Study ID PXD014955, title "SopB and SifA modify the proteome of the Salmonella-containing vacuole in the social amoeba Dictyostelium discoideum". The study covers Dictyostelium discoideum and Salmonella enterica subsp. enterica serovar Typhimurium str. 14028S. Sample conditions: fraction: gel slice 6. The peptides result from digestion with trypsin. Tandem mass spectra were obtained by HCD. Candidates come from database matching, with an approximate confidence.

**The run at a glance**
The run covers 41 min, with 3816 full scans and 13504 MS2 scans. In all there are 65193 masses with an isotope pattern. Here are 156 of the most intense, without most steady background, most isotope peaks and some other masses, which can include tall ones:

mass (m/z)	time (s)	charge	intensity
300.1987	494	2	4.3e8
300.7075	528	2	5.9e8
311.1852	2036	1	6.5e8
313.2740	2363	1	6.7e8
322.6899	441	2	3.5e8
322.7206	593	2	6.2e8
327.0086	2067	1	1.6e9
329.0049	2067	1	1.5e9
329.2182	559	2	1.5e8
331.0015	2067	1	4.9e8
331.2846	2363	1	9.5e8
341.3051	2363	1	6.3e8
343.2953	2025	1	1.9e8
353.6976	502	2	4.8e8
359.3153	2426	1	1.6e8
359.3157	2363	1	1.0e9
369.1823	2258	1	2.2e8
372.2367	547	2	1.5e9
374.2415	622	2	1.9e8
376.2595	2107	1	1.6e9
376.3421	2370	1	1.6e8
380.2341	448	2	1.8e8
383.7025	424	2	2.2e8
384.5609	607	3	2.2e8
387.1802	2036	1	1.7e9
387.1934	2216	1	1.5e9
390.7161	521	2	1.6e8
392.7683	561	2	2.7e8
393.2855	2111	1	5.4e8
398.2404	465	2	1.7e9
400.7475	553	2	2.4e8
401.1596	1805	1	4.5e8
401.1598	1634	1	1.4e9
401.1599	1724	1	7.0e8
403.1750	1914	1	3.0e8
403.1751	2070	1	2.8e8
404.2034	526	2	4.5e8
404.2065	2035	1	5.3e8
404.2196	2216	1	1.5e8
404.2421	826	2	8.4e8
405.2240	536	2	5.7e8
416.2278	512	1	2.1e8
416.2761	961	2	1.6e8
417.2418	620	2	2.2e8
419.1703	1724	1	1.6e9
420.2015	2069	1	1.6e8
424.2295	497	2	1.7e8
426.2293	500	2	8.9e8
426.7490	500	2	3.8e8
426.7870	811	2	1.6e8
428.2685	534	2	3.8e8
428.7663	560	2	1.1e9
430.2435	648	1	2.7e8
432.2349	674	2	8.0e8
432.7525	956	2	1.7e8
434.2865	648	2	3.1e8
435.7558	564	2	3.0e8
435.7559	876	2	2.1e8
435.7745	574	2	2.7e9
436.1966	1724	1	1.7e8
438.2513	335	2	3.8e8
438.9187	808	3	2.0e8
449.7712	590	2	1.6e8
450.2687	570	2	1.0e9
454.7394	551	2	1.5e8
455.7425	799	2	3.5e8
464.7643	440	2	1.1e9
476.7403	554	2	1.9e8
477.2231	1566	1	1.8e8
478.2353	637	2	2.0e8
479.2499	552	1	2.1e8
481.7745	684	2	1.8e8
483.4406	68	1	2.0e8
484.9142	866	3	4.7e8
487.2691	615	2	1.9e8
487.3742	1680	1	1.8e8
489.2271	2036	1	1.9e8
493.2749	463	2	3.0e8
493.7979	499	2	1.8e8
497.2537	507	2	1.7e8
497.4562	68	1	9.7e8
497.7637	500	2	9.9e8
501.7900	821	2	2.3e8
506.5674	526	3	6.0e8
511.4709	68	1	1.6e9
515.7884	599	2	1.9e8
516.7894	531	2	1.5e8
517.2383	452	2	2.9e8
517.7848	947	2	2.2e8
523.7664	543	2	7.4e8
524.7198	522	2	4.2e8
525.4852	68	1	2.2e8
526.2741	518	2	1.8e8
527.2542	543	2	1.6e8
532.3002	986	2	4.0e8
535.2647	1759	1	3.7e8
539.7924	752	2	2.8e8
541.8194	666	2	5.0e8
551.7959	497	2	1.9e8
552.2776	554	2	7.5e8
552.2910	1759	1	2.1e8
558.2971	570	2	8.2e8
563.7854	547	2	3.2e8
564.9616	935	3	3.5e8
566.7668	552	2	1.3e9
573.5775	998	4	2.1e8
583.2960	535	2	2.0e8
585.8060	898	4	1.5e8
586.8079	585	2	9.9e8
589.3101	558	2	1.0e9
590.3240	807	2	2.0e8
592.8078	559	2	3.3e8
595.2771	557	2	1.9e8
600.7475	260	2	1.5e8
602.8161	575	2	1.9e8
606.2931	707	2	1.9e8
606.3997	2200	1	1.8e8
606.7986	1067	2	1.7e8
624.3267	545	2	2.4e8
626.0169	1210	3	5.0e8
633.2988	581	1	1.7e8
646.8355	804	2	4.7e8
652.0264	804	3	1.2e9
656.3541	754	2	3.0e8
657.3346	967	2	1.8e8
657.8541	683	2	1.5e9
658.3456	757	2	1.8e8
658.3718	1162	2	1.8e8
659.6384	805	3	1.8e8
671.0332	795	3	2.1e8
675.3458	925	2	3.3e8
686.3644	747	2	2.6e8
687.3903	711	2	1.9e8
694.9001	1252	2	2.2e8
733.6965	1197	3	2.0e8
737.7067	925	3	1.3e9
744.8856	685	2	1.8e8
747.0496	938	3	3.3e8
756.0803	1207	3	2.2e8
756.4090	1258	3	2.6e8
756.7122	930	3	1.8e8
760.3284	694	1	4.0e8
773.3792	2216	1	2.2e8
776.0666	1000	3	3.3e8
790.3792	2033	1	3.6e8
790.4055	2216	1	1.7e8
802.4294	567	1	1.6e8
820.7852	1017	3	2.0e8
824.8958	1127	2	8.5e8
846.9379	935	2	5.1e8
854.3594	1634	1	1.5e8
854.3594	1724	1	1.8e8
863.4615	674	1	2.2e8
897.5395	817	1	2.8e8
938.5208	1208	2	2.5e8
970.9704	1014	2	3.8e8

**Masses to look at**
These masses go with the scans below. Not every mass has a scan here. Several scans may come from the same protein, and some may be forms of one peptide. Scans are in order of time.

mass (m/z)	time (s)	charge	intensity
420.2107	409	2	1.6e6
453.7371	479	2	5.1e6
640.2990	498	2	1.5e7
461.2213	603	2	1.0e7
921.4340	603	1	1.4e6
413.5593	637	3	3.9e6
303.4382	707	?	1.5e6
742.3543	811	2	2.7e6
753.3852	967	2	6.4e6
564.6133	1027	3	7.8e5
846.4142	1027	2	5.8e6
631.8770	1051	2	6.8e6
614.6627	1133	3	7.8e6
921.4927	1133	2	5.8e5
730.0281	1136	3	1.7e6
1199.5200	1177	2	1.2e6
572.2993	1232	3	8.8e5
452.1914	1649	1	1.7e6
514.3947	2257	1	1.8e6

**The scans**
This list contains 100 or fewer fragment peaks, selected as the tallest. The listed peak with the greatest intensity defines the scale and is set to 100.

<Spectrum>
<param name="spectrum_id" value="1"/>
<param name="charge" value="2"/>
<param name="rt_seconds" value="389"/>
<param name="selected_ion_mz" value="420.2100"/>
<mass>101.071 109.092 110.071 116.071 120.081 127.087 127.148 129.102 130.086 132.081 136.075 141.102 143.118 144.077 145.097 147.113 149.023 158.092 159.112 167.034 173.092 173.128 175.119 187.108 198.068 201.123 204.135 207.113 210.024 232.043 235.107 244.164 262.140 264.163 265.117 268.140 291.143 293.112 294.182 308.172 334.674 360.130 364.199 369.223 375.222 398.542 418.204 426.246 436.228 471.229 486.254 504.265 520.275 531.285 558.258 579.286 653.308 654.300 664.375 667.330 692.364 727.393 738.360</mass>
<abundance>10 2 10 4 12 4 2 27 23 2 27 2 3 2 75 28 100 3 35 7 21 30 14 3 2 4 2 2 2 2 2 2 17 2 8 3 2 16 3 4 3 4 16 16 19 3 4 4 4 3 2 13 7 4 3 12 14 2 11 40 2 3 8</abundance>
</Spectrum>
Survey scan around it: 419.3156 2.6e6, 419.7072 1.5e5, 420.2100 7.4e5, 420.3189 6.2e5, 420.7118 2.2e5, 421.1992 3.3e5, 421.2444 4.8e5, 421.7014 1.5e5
Proposed peptides: {"TAYELDK": "near certain, 98%"}
From: C2H2-type zinc finger-containing protein (DDB_G0290029, Q54GN9)
Annotation:
129.10	y1-18
130.09	y1-17
136.08	immonium Y
145.10	a2
147.11	y1
173.09	b2
262.14	y2
375.22	y3
486.25	y4-18
504.27	y4
667.33	y5
738.36	y6

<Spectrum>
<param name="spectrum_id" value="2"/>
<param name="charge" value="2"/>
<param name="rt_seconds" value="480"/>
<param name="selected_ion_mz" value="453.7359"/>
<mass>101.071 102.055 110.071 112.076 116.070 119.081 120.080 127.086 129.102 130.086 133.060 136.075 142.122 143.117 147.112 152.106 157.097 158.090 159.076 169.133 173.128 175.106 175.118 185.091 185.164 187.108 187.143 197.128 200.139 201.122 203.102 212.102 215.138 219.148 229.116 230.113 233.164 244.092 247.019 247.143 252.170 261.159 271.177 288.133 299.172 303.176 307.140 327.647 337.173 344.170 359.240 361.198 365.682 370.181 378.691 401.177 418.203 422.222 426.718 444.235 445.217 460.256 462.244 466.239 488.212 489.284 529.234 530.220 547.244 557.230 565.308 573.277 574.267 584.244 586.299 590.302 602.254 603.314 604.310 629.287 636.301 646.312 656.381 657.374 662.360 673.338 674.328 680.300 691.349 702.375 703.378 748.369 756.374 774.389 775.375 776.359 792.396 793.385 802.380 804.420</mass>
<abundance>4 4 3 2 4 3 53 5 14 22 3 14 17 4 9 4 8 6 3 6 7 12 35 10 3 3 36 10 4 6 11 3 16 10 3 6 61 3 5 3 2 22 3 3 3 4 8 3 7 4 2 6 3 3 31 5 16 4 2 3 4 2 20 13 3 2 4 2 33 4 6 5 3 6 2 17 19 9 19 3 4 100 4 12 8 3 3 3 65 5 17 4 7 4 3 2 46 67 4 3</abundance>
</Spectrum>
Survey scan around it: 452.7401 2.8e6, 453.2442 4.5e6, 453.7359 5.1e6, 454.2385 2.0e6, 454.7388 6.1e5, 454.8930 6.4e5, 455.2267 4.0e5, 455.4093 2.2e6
Proposed peptides: {"IFVENER": "very likely, 95%"}
From: 26S proteasome non-ATPase regulatory subunit 12 (psmD12, Q54UJ0)
Annotation:
102.06	immonium E
120.08	immonium F
158.09	y1-17
175.12	y1
233.16	a2
261.16	b2
401.18	y3-17
418.20	y3
529.23	y4-18
530.22	y4-17
547.24	y4
603.31	b5
629.29	y5-17
646.31	y5
775.38	y6-18
776.36	y6-17
793.39	y6

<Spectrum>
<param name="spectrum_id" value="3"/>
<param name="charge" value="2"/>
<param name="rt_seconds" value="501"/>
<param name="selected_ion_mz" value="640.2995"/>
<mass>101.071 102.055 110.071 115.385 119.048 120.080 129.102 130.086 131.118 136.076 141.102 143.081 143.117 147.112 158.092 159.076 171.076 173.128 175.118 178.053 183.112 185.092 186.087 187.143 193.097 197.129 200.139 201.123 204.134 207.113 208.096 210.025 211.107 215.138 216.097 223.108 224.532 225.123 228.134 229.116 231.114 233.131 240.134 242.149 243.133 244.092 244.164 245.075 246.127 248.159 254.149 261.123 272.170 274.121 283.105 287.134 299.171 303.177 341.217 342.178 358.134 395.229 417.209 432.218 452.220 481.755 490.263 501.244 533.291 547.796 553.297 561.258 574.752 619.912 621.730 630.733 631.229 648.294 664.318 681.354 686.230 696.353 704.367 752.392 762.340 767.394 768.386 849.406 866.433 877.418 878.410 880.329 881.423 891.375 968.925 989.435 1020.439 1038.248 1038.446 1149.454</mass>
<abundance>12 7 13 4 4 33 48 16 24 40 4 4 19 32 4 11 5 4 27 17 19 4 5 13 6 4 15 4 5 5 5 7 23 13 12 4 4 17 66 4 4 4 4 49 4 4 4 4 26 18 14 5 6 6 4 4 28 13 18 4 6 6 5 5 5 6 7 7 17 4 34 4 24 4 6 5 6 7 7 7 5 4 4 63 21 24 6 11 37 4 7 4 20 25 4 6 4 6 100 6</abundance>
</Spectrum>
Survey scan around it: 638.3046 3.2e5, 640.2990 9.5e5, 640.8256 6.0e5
Proposed peptides: {"IQFENSEEQR": "near certain, 99%"}
From: C2H2-type zinc finger-containing protein (DDB_G0290029, Q54GN9)
Annotation:
101.07	immonium Q
102.06	immonium E
120.08	immonium F
158.09	y1-17
175.12	y1
225.12	b2-17
242.15	b2
303.18	y2
432.22	y3
561.26	y4
574.75	y9-18^2
648.29	y5
762.34	y6
891.38	y7
1020.44	y8-18
1038.45	y8

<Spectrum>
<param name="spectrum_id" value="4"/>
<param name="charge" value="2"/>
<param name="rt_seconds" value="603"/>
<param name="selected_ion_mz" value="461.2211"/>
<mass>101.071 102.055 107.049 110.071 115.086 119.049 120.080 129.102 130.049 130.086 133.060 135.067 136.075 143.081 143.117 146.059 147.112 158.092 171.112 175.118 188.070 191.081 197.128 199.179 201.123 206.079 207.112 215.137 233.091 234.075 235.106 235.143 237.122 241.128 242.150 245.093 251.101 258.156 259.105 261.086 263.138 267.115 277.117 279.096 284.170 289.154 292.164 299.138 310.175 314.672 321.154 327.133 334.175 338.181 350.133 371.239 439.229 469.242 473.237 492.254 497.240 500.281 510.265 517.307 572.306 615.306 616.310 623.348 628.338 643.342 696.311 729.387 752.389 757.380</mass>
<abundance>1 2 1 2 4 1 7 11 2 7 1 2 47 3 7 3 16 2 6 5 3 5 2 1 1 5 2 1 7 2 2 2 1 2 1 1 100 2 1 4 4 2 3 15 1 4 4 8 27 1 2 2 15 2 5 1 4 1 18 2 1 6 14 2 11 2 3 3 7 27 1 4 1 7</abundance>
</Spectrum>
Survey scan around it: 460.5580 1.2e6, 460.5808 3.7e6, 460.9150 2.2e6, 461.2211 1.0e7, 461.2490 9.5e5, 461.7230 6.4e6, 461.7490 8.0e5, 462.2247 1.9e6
Proposed peptides: {"DYAVYYK": "near certain, 98%"}
From: C2H2-type zinc finger-containing protein (DDB_G0290029, Q54GN9)
Annotation:
129.10	y1-18
130.09	y1-17
136.08	immonium Y
143.12	int(AV-28)
147.11	y1
171.11	int(AV)
207.11	int(YA-28)
235.11	int(YA)
235.14	int(VY-28)
251.10	a2
261.09	b2-18
263.14	int(VY)
279.10	b2
292.16	y2-18
299.14	int(YY-28)
310.18	y2
327.13	int(YY)
334.18	int(YAV)
350.13	b3
473.24	y3
497.24	int(YAVY)
572.31	y4
643.34	y5

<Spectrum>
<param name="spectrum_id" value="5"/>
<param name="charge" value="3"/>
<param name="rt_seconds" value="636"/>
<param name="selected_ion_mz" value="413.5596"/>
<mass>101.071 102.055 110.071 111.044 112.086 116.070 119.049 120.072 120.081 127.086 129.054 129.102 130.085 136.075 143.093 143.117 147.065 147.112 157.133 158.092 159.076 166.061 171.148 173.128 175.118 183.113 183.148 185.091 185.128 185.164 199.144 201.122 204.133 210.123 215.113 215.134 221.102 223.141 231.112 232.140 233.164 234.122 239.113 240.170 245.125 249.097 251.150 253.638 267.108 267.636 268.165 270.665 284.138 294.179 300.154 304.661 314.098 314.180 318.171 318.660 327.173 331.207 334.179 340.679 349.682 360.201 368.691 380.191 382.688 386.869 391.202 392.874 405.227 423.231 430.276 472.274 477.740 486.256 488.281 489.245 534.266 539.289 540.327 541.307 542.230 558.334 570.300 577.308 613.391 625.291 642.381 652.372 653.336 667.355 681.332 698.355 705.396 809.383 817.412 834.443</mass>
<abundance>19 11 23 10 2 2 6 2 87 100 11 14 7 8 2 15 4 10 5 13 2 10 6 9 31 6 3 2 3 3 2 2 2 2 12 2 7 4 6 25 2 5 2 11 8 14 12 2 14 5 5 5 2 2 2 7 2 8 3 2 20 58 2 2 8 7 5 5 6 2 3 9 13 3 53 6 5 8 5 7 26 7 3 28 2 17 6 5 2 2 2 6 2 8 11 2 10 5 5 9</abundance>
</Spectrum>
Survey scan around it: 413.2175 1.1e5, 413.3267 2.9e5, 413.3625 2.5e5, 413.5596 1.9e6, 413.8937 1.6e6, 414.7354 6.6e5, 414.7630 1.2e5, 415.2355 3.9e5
Proposed peptides: {"(+57.02)-PIHEFQVVGR": "likely, 75%"}
From: Large ribosomal subunit protein eL20 (rpl18a, Q54MK8), if the peptide is right
Annotation:
101.07	immonium Q
102.06	immonium E
110.07	immonium H
112.09	immonium R-17
120.08	immonium F
127.09	a1
158.09	y1-17
171.15	int(VV-28)
175.12	y1
199.14	int(VV)
215.11	y2-17
232.14	y2
239.11	int(HE-28)
240.17	a2
249.10	int(HE-18)
251.15	int(IH)
267.11	int(HE)
267.64	b4^2
268.17	b2
314.18	y3-17
331.21	y3
380.19	int(IHE)
405.23	b3
430.28	y4
477.74	y8-17^2
486.26	y8^2
534.27	b4
541.31	y5-17
542.23	int(HEFQ)
558.33	y5
653.34	a5
681.33	b5
705.40	y6
817.41	y7-17
834.44	y7

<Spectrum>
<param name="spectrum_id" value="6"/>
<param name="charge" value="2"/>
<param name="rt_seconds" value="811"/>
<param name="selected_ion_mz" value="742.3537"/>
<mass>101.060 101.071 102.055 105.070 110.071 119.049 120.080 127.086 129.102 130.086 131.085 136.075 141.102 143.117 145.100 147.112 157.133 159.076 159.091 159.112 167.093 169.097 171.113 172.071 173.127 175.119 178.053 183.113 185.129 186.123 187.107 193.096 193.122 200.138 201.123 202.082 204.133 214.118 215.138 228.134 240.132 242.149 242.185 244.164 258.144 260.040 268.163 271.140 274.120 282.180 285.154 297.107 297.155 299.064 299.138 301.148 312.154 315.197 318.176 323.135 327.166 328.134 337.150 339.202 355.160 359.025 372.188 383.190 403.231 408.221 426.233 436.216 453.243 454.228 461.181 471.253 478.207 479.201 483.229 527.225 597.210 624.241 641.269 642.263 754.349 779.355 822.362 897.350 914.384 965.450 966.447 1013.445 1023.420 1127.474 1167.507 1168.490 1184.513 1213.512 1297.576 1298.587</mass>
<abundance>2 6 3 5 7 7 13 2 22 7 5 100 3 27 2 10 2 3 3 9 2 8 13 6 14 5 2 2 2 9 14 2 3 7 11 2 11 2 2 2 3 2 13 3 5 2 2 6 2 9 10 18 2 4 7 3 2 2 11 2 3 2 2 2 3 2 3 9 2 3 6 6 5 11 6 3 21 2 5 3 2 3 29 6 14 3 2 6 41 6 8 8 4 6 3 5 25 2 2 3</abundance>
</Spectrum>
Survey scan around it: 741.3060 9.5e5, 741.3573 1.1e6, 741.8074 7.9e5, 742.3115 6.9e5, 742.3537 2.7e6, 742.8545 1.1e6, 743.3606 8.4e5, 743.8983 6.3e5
Proposed peptides: {"VSIGNVC(+57.02)LYC(+57.02)NGK": "near certain, 99%"}
From: C2H2-type zinc finger-containing protein (DDB_G0290029, Q54GN9)
Annotation:
129.10	y1-18
130.09	y1-17
136.08	immonium Y
143.12	int(IG-28)
147.11	y1
159.11	a2
169.10	b2-18
171.11	int(IG)
172.07	int(GN)
173.13	int(SI-28)
183.11	int(SI-18)
186.12	y2-18
187.11	b2
201.12	int(SI)
204.13	y2
214.12	int(NV)
240.13	int(SIG-18)
258.14	int(SIG)
271.14	int(GNV)
274.12	int(C(+57.02)L)
282.18	b3-18
285.15	int(IGN)
301.15	y3-17
318.18	y3
339.20	b4-18
372.19	int(SIGN)
453.24	b5-18
454.23	b5-17
461.18	y4-17
471.25	b5
478.21	y4
597.21	int(C(+57.02)LYC(+57.02))
624.24	y5-17
641.27	y5
754.35	y6
897.35	y7-17
914.38	y7
1013.45	y8
1184.51	y10

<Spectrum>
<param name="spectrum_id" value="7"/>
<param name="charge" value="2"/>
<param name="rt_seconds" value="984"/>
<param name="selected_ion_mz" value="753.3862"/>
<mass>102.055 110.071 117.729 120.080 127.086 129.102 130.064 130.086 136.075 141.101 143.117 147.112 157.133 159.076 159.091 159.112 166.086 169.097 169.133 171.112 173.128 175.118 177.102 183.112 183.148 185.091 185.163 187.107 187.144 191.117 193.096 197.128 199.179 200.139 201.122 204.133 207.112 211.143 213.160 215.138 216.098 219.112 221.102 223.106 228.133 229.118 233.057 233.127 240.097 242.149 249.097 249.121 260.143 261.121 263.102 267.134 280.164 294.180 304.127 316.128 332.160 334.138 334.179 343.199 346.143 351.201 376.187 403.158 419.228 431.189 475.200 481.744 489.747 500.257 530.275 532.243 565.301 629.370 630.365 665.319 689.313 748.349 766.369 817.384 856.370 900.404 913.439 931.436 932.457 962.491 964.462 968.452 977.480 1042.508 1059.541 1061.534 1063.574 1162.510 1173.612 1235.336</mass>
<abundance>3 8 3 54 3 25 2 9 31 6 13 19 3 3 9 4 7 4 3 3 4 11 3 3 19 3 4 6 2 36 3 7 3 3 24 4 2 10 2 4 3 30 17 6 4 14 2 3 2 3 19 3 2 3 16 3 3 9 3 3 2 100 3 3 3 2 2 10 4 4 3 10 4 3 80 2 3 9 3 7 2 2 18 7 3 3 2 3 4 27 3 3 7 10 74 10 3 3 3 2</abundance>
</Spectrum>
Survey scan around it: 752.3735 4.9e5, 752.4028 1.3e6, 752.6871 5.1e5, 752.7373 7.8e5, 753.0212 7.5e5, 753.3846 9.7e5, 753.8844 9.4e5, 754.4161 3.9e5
Proposed peptides: {"AFDLPPVNEQTFK": "very likely, 85%"}
From: C2H2-type zinc finger-containing protein (DDB_G0290029, Q54GN9)
Annotation:
102.06	immonium E
120.08	immonium F
129.10	y1-18
130.09	y1-17
147.11	y1
169.13	int(PV-28)
183.15	int(LP-28)
191.12	a2
197.13	int(PV)
201.12	int(DL-28)
211.14	int(LP)
219.11	b2
229.12	int(DL)
249.12	int(TF)
263.10	int(FD)
294.18	y2
316.13	b3-18
334.14	b3
376.19	int(FDL)
481.74	y8^2
530.28	y9^2
665.32	int(PPVNEQ)
766.37	y6
962.49	y8
1042.51	y9-17
1059.54	y9

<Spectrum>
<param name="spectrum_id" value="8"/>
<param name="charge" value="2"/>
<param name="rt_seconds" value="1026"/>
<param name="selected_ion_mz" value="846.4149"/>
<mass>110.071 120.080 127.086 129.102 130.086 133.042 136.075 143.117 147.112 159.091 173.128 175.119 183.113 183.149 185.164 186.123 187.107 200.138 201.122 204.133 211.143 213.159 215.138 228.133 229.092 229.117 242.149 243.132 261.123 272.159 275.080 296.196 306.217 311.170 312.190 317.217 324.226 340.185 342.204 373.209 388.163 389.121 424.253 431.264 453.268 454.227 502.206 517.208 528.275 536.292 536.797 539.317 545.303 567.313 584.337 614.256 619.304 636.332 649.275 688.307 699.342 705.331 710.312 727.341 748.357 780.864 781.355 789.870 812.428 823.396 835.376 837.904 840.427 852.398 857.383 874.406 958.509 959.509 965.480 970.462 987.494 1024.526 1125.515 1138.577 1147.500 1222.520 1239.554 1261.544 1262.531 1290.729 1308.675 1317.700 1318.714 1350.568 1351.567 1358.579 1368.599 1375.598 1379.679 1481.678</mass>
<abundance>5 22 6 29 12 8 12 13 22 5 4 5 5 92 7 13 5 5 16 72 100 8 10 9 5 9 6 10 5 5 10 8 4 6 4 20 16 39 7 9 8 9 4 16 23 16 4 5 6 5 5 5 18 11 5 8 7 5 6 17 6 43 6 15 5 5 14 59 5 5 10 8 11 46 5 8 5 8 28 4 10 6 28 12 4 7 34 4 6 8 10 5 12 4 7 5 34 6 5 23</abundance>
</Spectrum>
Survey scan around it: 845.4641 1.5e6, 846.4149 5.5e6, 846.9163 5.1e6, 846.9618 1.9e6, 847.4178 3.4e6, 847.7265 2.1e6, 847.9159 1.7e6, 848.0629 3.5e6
Proposed peptides: {"LPLENC(+57.02)LFC(+57.02)NNLGK": "near certain, 99%"}
From: C2H2-type zinc finger-containing protein (DDB_G0290029, Q54GN9)
Annotation:
120.08	immonium F
129.10	y1-18
130.09	y1-17
133.04	immonium C(cam)
147.11	y1
183.15	a2
186.12	y2-18
187.11	y2-17
200.14	int(NL-28)
204.13	y2
211.14	b2
215.14	int(LE-28)
228.13	int(NL)
229.09	int(NN)
243.13	int(LE)
275.08	int(NC(+57.02))
306.22	b3-18
317.22	y3
324.23	b3
340.19	int(PLE)
388.16	int(NC(+57.02)L)
389.12	int(C(+57.02)NN)
431.26	y4
453.27	b4
454.23	int(PLEN)
502.21	int(C(+57.02)NNL)
517.21	int(LENC(+57.02))
528.28	y5-17
539.32	a5
545.30	y5
567.31	b5
614.26	int(PLENC(+57.02))
688.31	y6-17
699.34	a6
705.33	y6
710.31	b6-17
727.34	b6
780.86	y13-18^2
781.36	y13-17^2
789.87	y13^2
812.43	a7
823.40	b7-17
835.38	y7-17
837.90	prec-17^2
840.43	b7
852.40	y7
965.48	y8
970.46	b8-17
987.49	b8
1125.52	y9
1222.52	y10-17
1239.55	y10
1351.57	y11-17
1358.58	b11-17
1368.60	y11
1375.60	b11
1481.68	y12

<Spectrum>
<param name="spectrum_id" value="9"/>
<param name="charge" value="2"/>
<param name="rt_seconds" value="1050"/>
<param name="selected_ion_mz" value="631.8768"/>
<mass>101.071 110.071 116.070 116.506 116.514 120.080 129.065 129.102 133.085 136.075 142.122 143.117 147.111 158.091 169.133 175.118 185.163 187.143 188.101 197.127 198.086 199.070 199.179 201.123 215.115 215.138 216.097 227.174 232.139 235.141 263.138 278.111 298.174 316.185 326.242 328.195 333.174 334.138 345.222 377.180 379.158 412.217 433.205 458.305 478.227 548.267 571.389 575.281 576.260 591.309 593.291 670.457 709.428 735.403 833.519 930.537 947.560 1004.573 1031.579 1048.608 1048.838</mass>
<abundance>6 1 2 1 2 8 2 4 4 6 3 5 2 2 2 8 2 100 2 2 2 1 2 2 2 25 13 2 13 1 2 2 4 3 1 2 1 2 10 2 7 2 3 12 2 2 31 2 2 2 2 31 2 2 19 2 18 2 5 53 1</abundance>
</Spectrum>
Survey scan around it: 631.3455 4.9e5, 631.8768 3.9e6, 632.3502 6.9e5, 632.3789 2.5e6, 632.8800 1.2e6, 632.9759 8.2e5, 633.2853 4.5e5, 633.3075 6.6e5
Proposed peptides: {"TITNYVLLIGR": "near certain, 99%"}
From: Uncharacterized protein (DDB_G0285791, Q54MW2)
Annotation:
136.08	immonium Y
158.09	y1-17
175.12	y1
187.14	a2
188.10	int(TN-28)
197.13	b2-18
198.09	int(TN-18)
199.18	int(LL-28)
215.12	y2-17
215.14	b2
216.10	int(TN)
227.17	int(LL)
232.14	y2
235.14	int(YV-28)
263.14	int(YV)
278.11	int(NY)
298.17	b3-18
316.19	b3
326.24	int(VLL)
328.20	y3-17
345.22	y3
377.18	int(NYV)
379.16	int(TNY)
412.22	b4-18
458.31	y4
478.23	int(TNYV)
571.39	y5
575.28	b5-18
576.26	b5-17
593.29	b5
670.46	y6
833.52	y7
930.54	y8-17
947.56	y8
1031.58	y9-17
1048.61	y9

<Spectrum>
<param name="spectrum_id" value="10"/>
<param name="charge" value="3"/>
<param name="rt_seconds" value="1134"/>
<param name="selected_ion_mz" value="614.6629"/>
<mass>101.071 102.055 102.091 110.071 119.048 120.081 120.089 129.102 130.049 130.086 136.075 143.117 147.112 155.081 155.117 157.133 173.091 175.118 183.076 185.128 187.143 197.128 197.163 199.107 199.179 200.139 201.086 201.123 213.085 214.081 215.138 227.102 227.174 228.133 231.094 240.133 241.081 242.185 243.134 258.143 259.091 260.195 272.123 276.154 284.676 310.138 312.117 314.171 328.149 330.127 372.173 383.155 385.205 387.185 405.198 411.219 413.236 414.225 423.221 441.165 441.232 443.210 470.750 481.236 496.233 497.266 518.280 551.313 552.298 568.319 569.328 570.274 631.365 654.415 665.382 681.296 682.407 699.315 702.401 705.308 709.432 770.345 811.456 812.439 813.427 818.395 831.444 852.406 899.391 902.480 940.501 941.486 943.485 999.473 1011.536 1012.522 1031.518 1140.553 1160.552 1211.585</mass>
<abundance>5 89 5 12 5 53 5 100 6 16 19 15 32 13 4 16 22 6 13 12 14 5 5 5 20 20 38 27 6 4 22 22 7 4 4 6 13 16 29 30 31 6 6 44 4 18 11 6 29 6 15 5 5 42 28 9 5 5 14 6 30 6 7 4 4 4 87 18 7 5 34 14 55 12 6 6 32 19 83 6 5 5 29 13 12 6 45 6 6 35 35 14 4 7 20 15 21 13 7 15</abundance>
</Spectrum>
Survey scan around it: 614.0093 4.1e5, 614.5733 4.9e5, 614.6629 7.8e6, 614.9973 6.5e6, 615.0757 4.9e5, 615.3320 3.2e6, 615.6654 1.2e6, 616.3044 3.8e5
Proposed peptides: {"KLPETIEEAEAILEEK": "near certain, 99%"}
From: C2H2-type zinc finger-containing protein (DDB_G0290029, Q54GN9)
Annotation:
102.06	immonium E
129.10	y1-18
130.09	y1-17
147.11	y1
157.13	int(AI-28)
173.09	int(EA-28)
183.08	int(EA-18)
185.13	int(AI)
187.14	int(TI-28)
197.13	int(TI-18)
199.11	int(PE-28)
199.18	int(IL-28)
201.09	int(EA)
213.09	int(ET-18)
215.14	int(TI)
227.10	int(PE)
227.17	int(IL)
231.09	int(ET)
241.08	int(EE-18)
242.19	b2
243.13	int(IE)
258.14	y2-18
259.09	int(EE)
272.12	int(AEA)
276.15	y2
310.14	int(PET-18)
312.12	int(EEA-18)
314.17	int(EAI)
328.15	int(PET)
330.13	int(EEA)
372.17	int(IEE)
385.21	int(AEAI)
387.19	y3-18
405.20	y3
441.23	int(LPET)
443.21	int(IEEA)
470.75	b8^2
497.27	b9-18^2
518.28	y4
551.31	b5-18
552.30	b5-17
569.33	b5
570.27	int(PETIE)
631.37	y5
654.42	a6
665.38	b6-17
682.41	b6
699.32	int(PETIEE)
702.40	y6
811.46	b7
813.43	y7-18
831.44	y7
902.48	y8
940.50	b8
1011.54	b9
1031.52	y9
1160.55	y10

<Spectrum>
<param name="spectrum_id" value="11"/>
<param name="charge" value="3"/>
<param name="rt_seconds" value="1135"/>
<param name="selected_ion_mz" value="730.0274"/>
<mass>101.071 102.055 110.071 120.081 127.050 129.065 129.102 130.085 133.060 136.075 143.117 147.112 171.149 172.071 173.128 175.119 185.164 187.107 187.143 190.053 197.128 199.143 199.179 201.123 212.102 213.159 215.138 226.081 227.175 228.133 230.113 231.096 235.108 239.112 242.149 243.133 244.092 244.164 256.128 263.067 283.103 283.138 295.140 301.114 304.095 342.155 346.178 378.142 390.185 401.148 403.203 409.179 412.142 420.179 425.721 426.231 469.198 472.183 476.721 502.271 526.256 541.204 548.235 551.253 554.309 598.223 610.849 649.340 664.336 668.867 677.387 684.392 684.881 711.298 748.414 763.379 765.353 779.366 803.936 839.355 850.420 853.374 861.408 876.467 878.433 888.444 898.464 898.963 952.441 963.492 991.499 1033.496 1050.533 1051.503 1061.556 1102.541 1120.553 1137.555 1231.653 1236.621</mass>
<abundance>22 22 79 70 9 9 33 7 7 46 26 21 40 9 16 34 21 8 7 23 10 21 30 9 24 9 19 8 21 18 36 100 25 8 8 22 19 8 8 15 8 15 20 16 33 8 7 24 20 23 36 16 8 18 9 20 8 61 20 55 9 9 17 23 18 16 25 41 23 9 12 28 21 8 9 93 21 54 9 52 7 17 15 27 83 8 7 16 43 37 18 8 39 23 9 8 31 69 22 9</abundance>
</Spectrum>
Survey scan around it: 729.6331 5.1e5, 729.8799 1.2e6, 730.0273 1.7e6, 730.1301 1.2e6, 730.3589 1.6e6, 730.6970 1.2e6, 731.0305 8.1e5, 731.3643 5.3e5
Proposed peptides: {"VVM(+15.99)DSYQLVSSSLNFVNNR": "near certain, 99%"}
From: Uncharacterized protein (DDB_G0285791, Q54MW2)
Annotation:
101.07	immonium Q
120.08	immonium F
136.08	immonium Y
171.15	a2
175.12	y1
199.14	b2
346.18	b3
403.20	y3
502.27	y4
548.24	b5
649.34	y5
711.30	b6
763.38	y6
839.36	b7
876.47	y7
888.44	b8-64
952.44	b8
963.49	y8
1033.50	b9-18
1050.53	y9
1051.50	b9
1137.56	y10
1236.62	y11

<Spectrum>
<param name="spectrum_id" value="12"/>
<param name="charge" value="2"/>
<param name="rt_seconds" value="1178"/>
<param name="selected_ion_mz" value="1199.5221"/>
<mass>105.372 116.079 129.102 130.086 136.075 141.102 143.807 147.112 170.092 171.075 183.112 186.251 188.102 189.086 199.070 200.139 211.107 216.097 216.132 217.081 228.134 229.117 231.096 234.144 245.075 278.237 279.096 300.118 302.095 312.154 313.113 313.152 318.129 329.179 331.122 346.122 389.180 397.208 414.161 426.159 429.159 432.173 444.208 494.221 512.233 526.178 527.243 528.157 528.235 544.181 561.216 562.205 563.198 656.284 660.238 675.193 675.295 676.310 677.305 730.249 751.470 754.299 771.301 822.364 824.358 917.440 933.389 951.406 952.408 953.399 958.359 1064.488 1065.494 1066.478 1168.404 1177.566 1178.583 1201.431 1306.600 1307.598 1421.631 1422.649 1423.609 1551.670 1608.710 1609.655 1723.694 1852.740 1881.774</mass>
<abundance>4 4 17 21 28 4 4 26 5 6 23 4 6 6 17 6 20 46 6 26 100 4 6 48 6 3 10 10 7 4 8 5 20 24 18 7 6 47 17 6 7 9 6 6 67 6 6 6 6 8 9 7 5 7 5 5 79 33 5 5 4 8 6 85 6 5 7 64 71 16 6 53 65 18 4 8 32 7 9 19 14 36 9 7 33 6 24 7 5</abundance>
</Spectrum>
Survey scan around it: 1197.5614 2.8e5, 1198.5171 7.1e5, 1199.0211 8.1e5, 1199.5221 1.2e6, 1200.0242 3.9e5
Proposed peptides: {"INTDTEDGEDEIIEFYDYSK as its M+2 isotope": "near certain, 99%"}
From: C2H2-type zinc finger-containing protein (DDB_G0290029, Q54GN9)
Annotation:
129.10	y1-18
130.09	y1-17
136.08	immonium Y
147.11	y1
188.10	int(NT-28)
189.09	int(TD-28)
199.07	int(TD-18)
200.14	a2
211.11	b2-17
216.10	int(NT)
216.13	y2-18
217.08	int(TD)
228.13	b2
231.10	int(TE)
234.14	y2
245.08	int(ED)
279.10	int(YD)
300.12	int(TDT-18)
302.10	int(EDG)
312.15	b3-17
313.11	int(NTD-18)
318.13	int(TDT)
329.18	b3
331.12	int(NTD)
346.12	int(DTE)
397.21	y3
432.17	int(NTDT)
444.21	b4
494.22	y4-18
512.23	y4
527.24	b5-18
656.28	b6-18
675.30	y5
822.36	y6
933.39	y7-18
951.41	y7
952.41	y7 iso1
958.36	b9-17
1064.49	y8
1065.49	y8 iso1
1177.57	y9
1201.43	b11-18
1306.60	y10
1307.60	y10 iso1
1421.63	y11

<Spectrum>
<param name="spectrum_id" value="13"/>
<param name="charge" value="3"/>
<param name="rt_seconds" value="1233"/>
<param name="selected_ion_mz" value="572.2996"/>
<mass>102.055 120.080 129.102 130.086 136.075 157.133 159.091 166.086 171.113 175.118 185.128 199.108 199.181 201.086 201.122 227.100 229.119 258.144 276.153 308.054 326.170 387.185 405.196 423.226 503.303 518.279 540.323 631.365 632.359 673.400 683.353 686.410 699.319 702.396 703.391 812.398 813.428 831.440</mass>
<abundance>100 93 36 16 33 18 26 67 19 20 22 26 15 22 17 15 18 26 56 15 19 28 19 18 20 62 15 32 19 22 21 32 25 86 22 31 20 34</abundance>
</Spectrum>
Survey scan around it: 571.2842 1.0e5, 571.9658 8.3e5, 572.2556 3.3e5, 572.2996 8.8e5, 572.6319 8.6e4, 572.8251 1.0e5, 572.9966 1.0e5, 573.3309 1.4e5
Proposed peptides: {"LPETIEEAEAILEEK as its M+1 isotope": "near certain, 99%"}
From: C2H2-type zinc finger-containing protein (DDB_G0290029, Q54GN9)
Annotation:
102.06	immonium E
129.10	y1-18
130.09	y1-17
258.14	y2-18
276.15	y2
387.19	y3-18
405.20	y3
423.23	b4-18
518.28	y4
631.37	y5
683.35	b6
699.32	int(PETIEE)
702.40	y6
812.40	b7
813.43	y7-18
831.44	y7

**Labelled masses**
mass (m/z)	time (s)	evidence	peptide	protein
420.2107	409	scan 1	TAYELDK	C2H2-type zinc finger-containing protein (Q54GN9)
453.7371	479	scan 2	IFVENER	psmD12
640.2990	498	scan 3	IQFENSEEQR	C2H2-type zinc finger-containing protein (Q54GN9)
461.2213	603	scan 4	DYAVYYK	C2H2-type zinc finger-containing protein (Q54GN9)
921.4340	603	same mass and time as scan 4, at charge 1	DYAVYYK	C2H2-type zinc finger-containing protein (Q54GN9)
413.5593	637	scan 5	(+57.02)-PIHEFQVVGR (uncertain)	rpl18a, if the peptide is right
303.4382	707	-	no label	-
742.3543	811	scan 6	VSIGNVC(+57.02)LYC(+57.02)NGK	C2H2-type zinc finger-containing protein (Q54GN9)
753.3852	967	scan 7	AFDLPPVNEQTFK	C2H2-type zinc finger-containing protein (Q54GN9)
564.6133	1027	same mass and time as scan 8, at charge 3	LPLENC(+57.02)LFC(+57.02)NNLGK	C2H2-type zinc finger-containing protein (Q54GN9)
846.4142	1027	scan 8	LPLENC(+57.02)LFC(+57.02)NNLGK	C2H2-type zinc finger-containing protein (Q54GN9)
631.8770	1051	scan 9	TITNYVLLIGR	Uncharacterized protein (Q54MW2)
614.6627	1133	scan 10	KLPETIEEAEAILEEK	C2H2-type zinc finger-containing protein (Q54GN9)
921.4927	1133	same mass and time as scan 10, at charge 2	KLPETIEEAEAILEEK	C2H2-type zinc finger-containing protein (Q54GN9)
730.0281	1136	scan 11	VVM(+15.99)DSYQLVSSSLNFVNNR	Uncharacterized protein (Q54MW2)
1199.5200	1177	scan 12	INTDTEDGEDEIIEFYDYSK as its M+2 isotope	C2H2-type zinc finger-containing protein (Q54GN9)
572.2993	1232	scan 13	LPETIEEAEAILEEK as its M+1 isotope	C2H2-type zinc finger-containing protein (Q54GN9)
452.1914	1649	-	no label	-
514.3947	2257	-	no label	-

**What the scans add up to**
- Scans 1, 3, 4, 6, 7, 8, 10, 12 and 13: 9 peptides of C2H2-type zinc finger-containing protein (DDB_G0290029, Q54GN9). These scans cover residues 17-26, 42-54, 119-134, 141-154, 191-203, 225-244, 282-288 and 319-325 of its 402 residues.
- Scans 9 and 11: 2 peptides of Uncharacterized protein (DDB_G0285791, Q54MW2). These scans cover residues 24-34 and 171-189 of its 256 residues.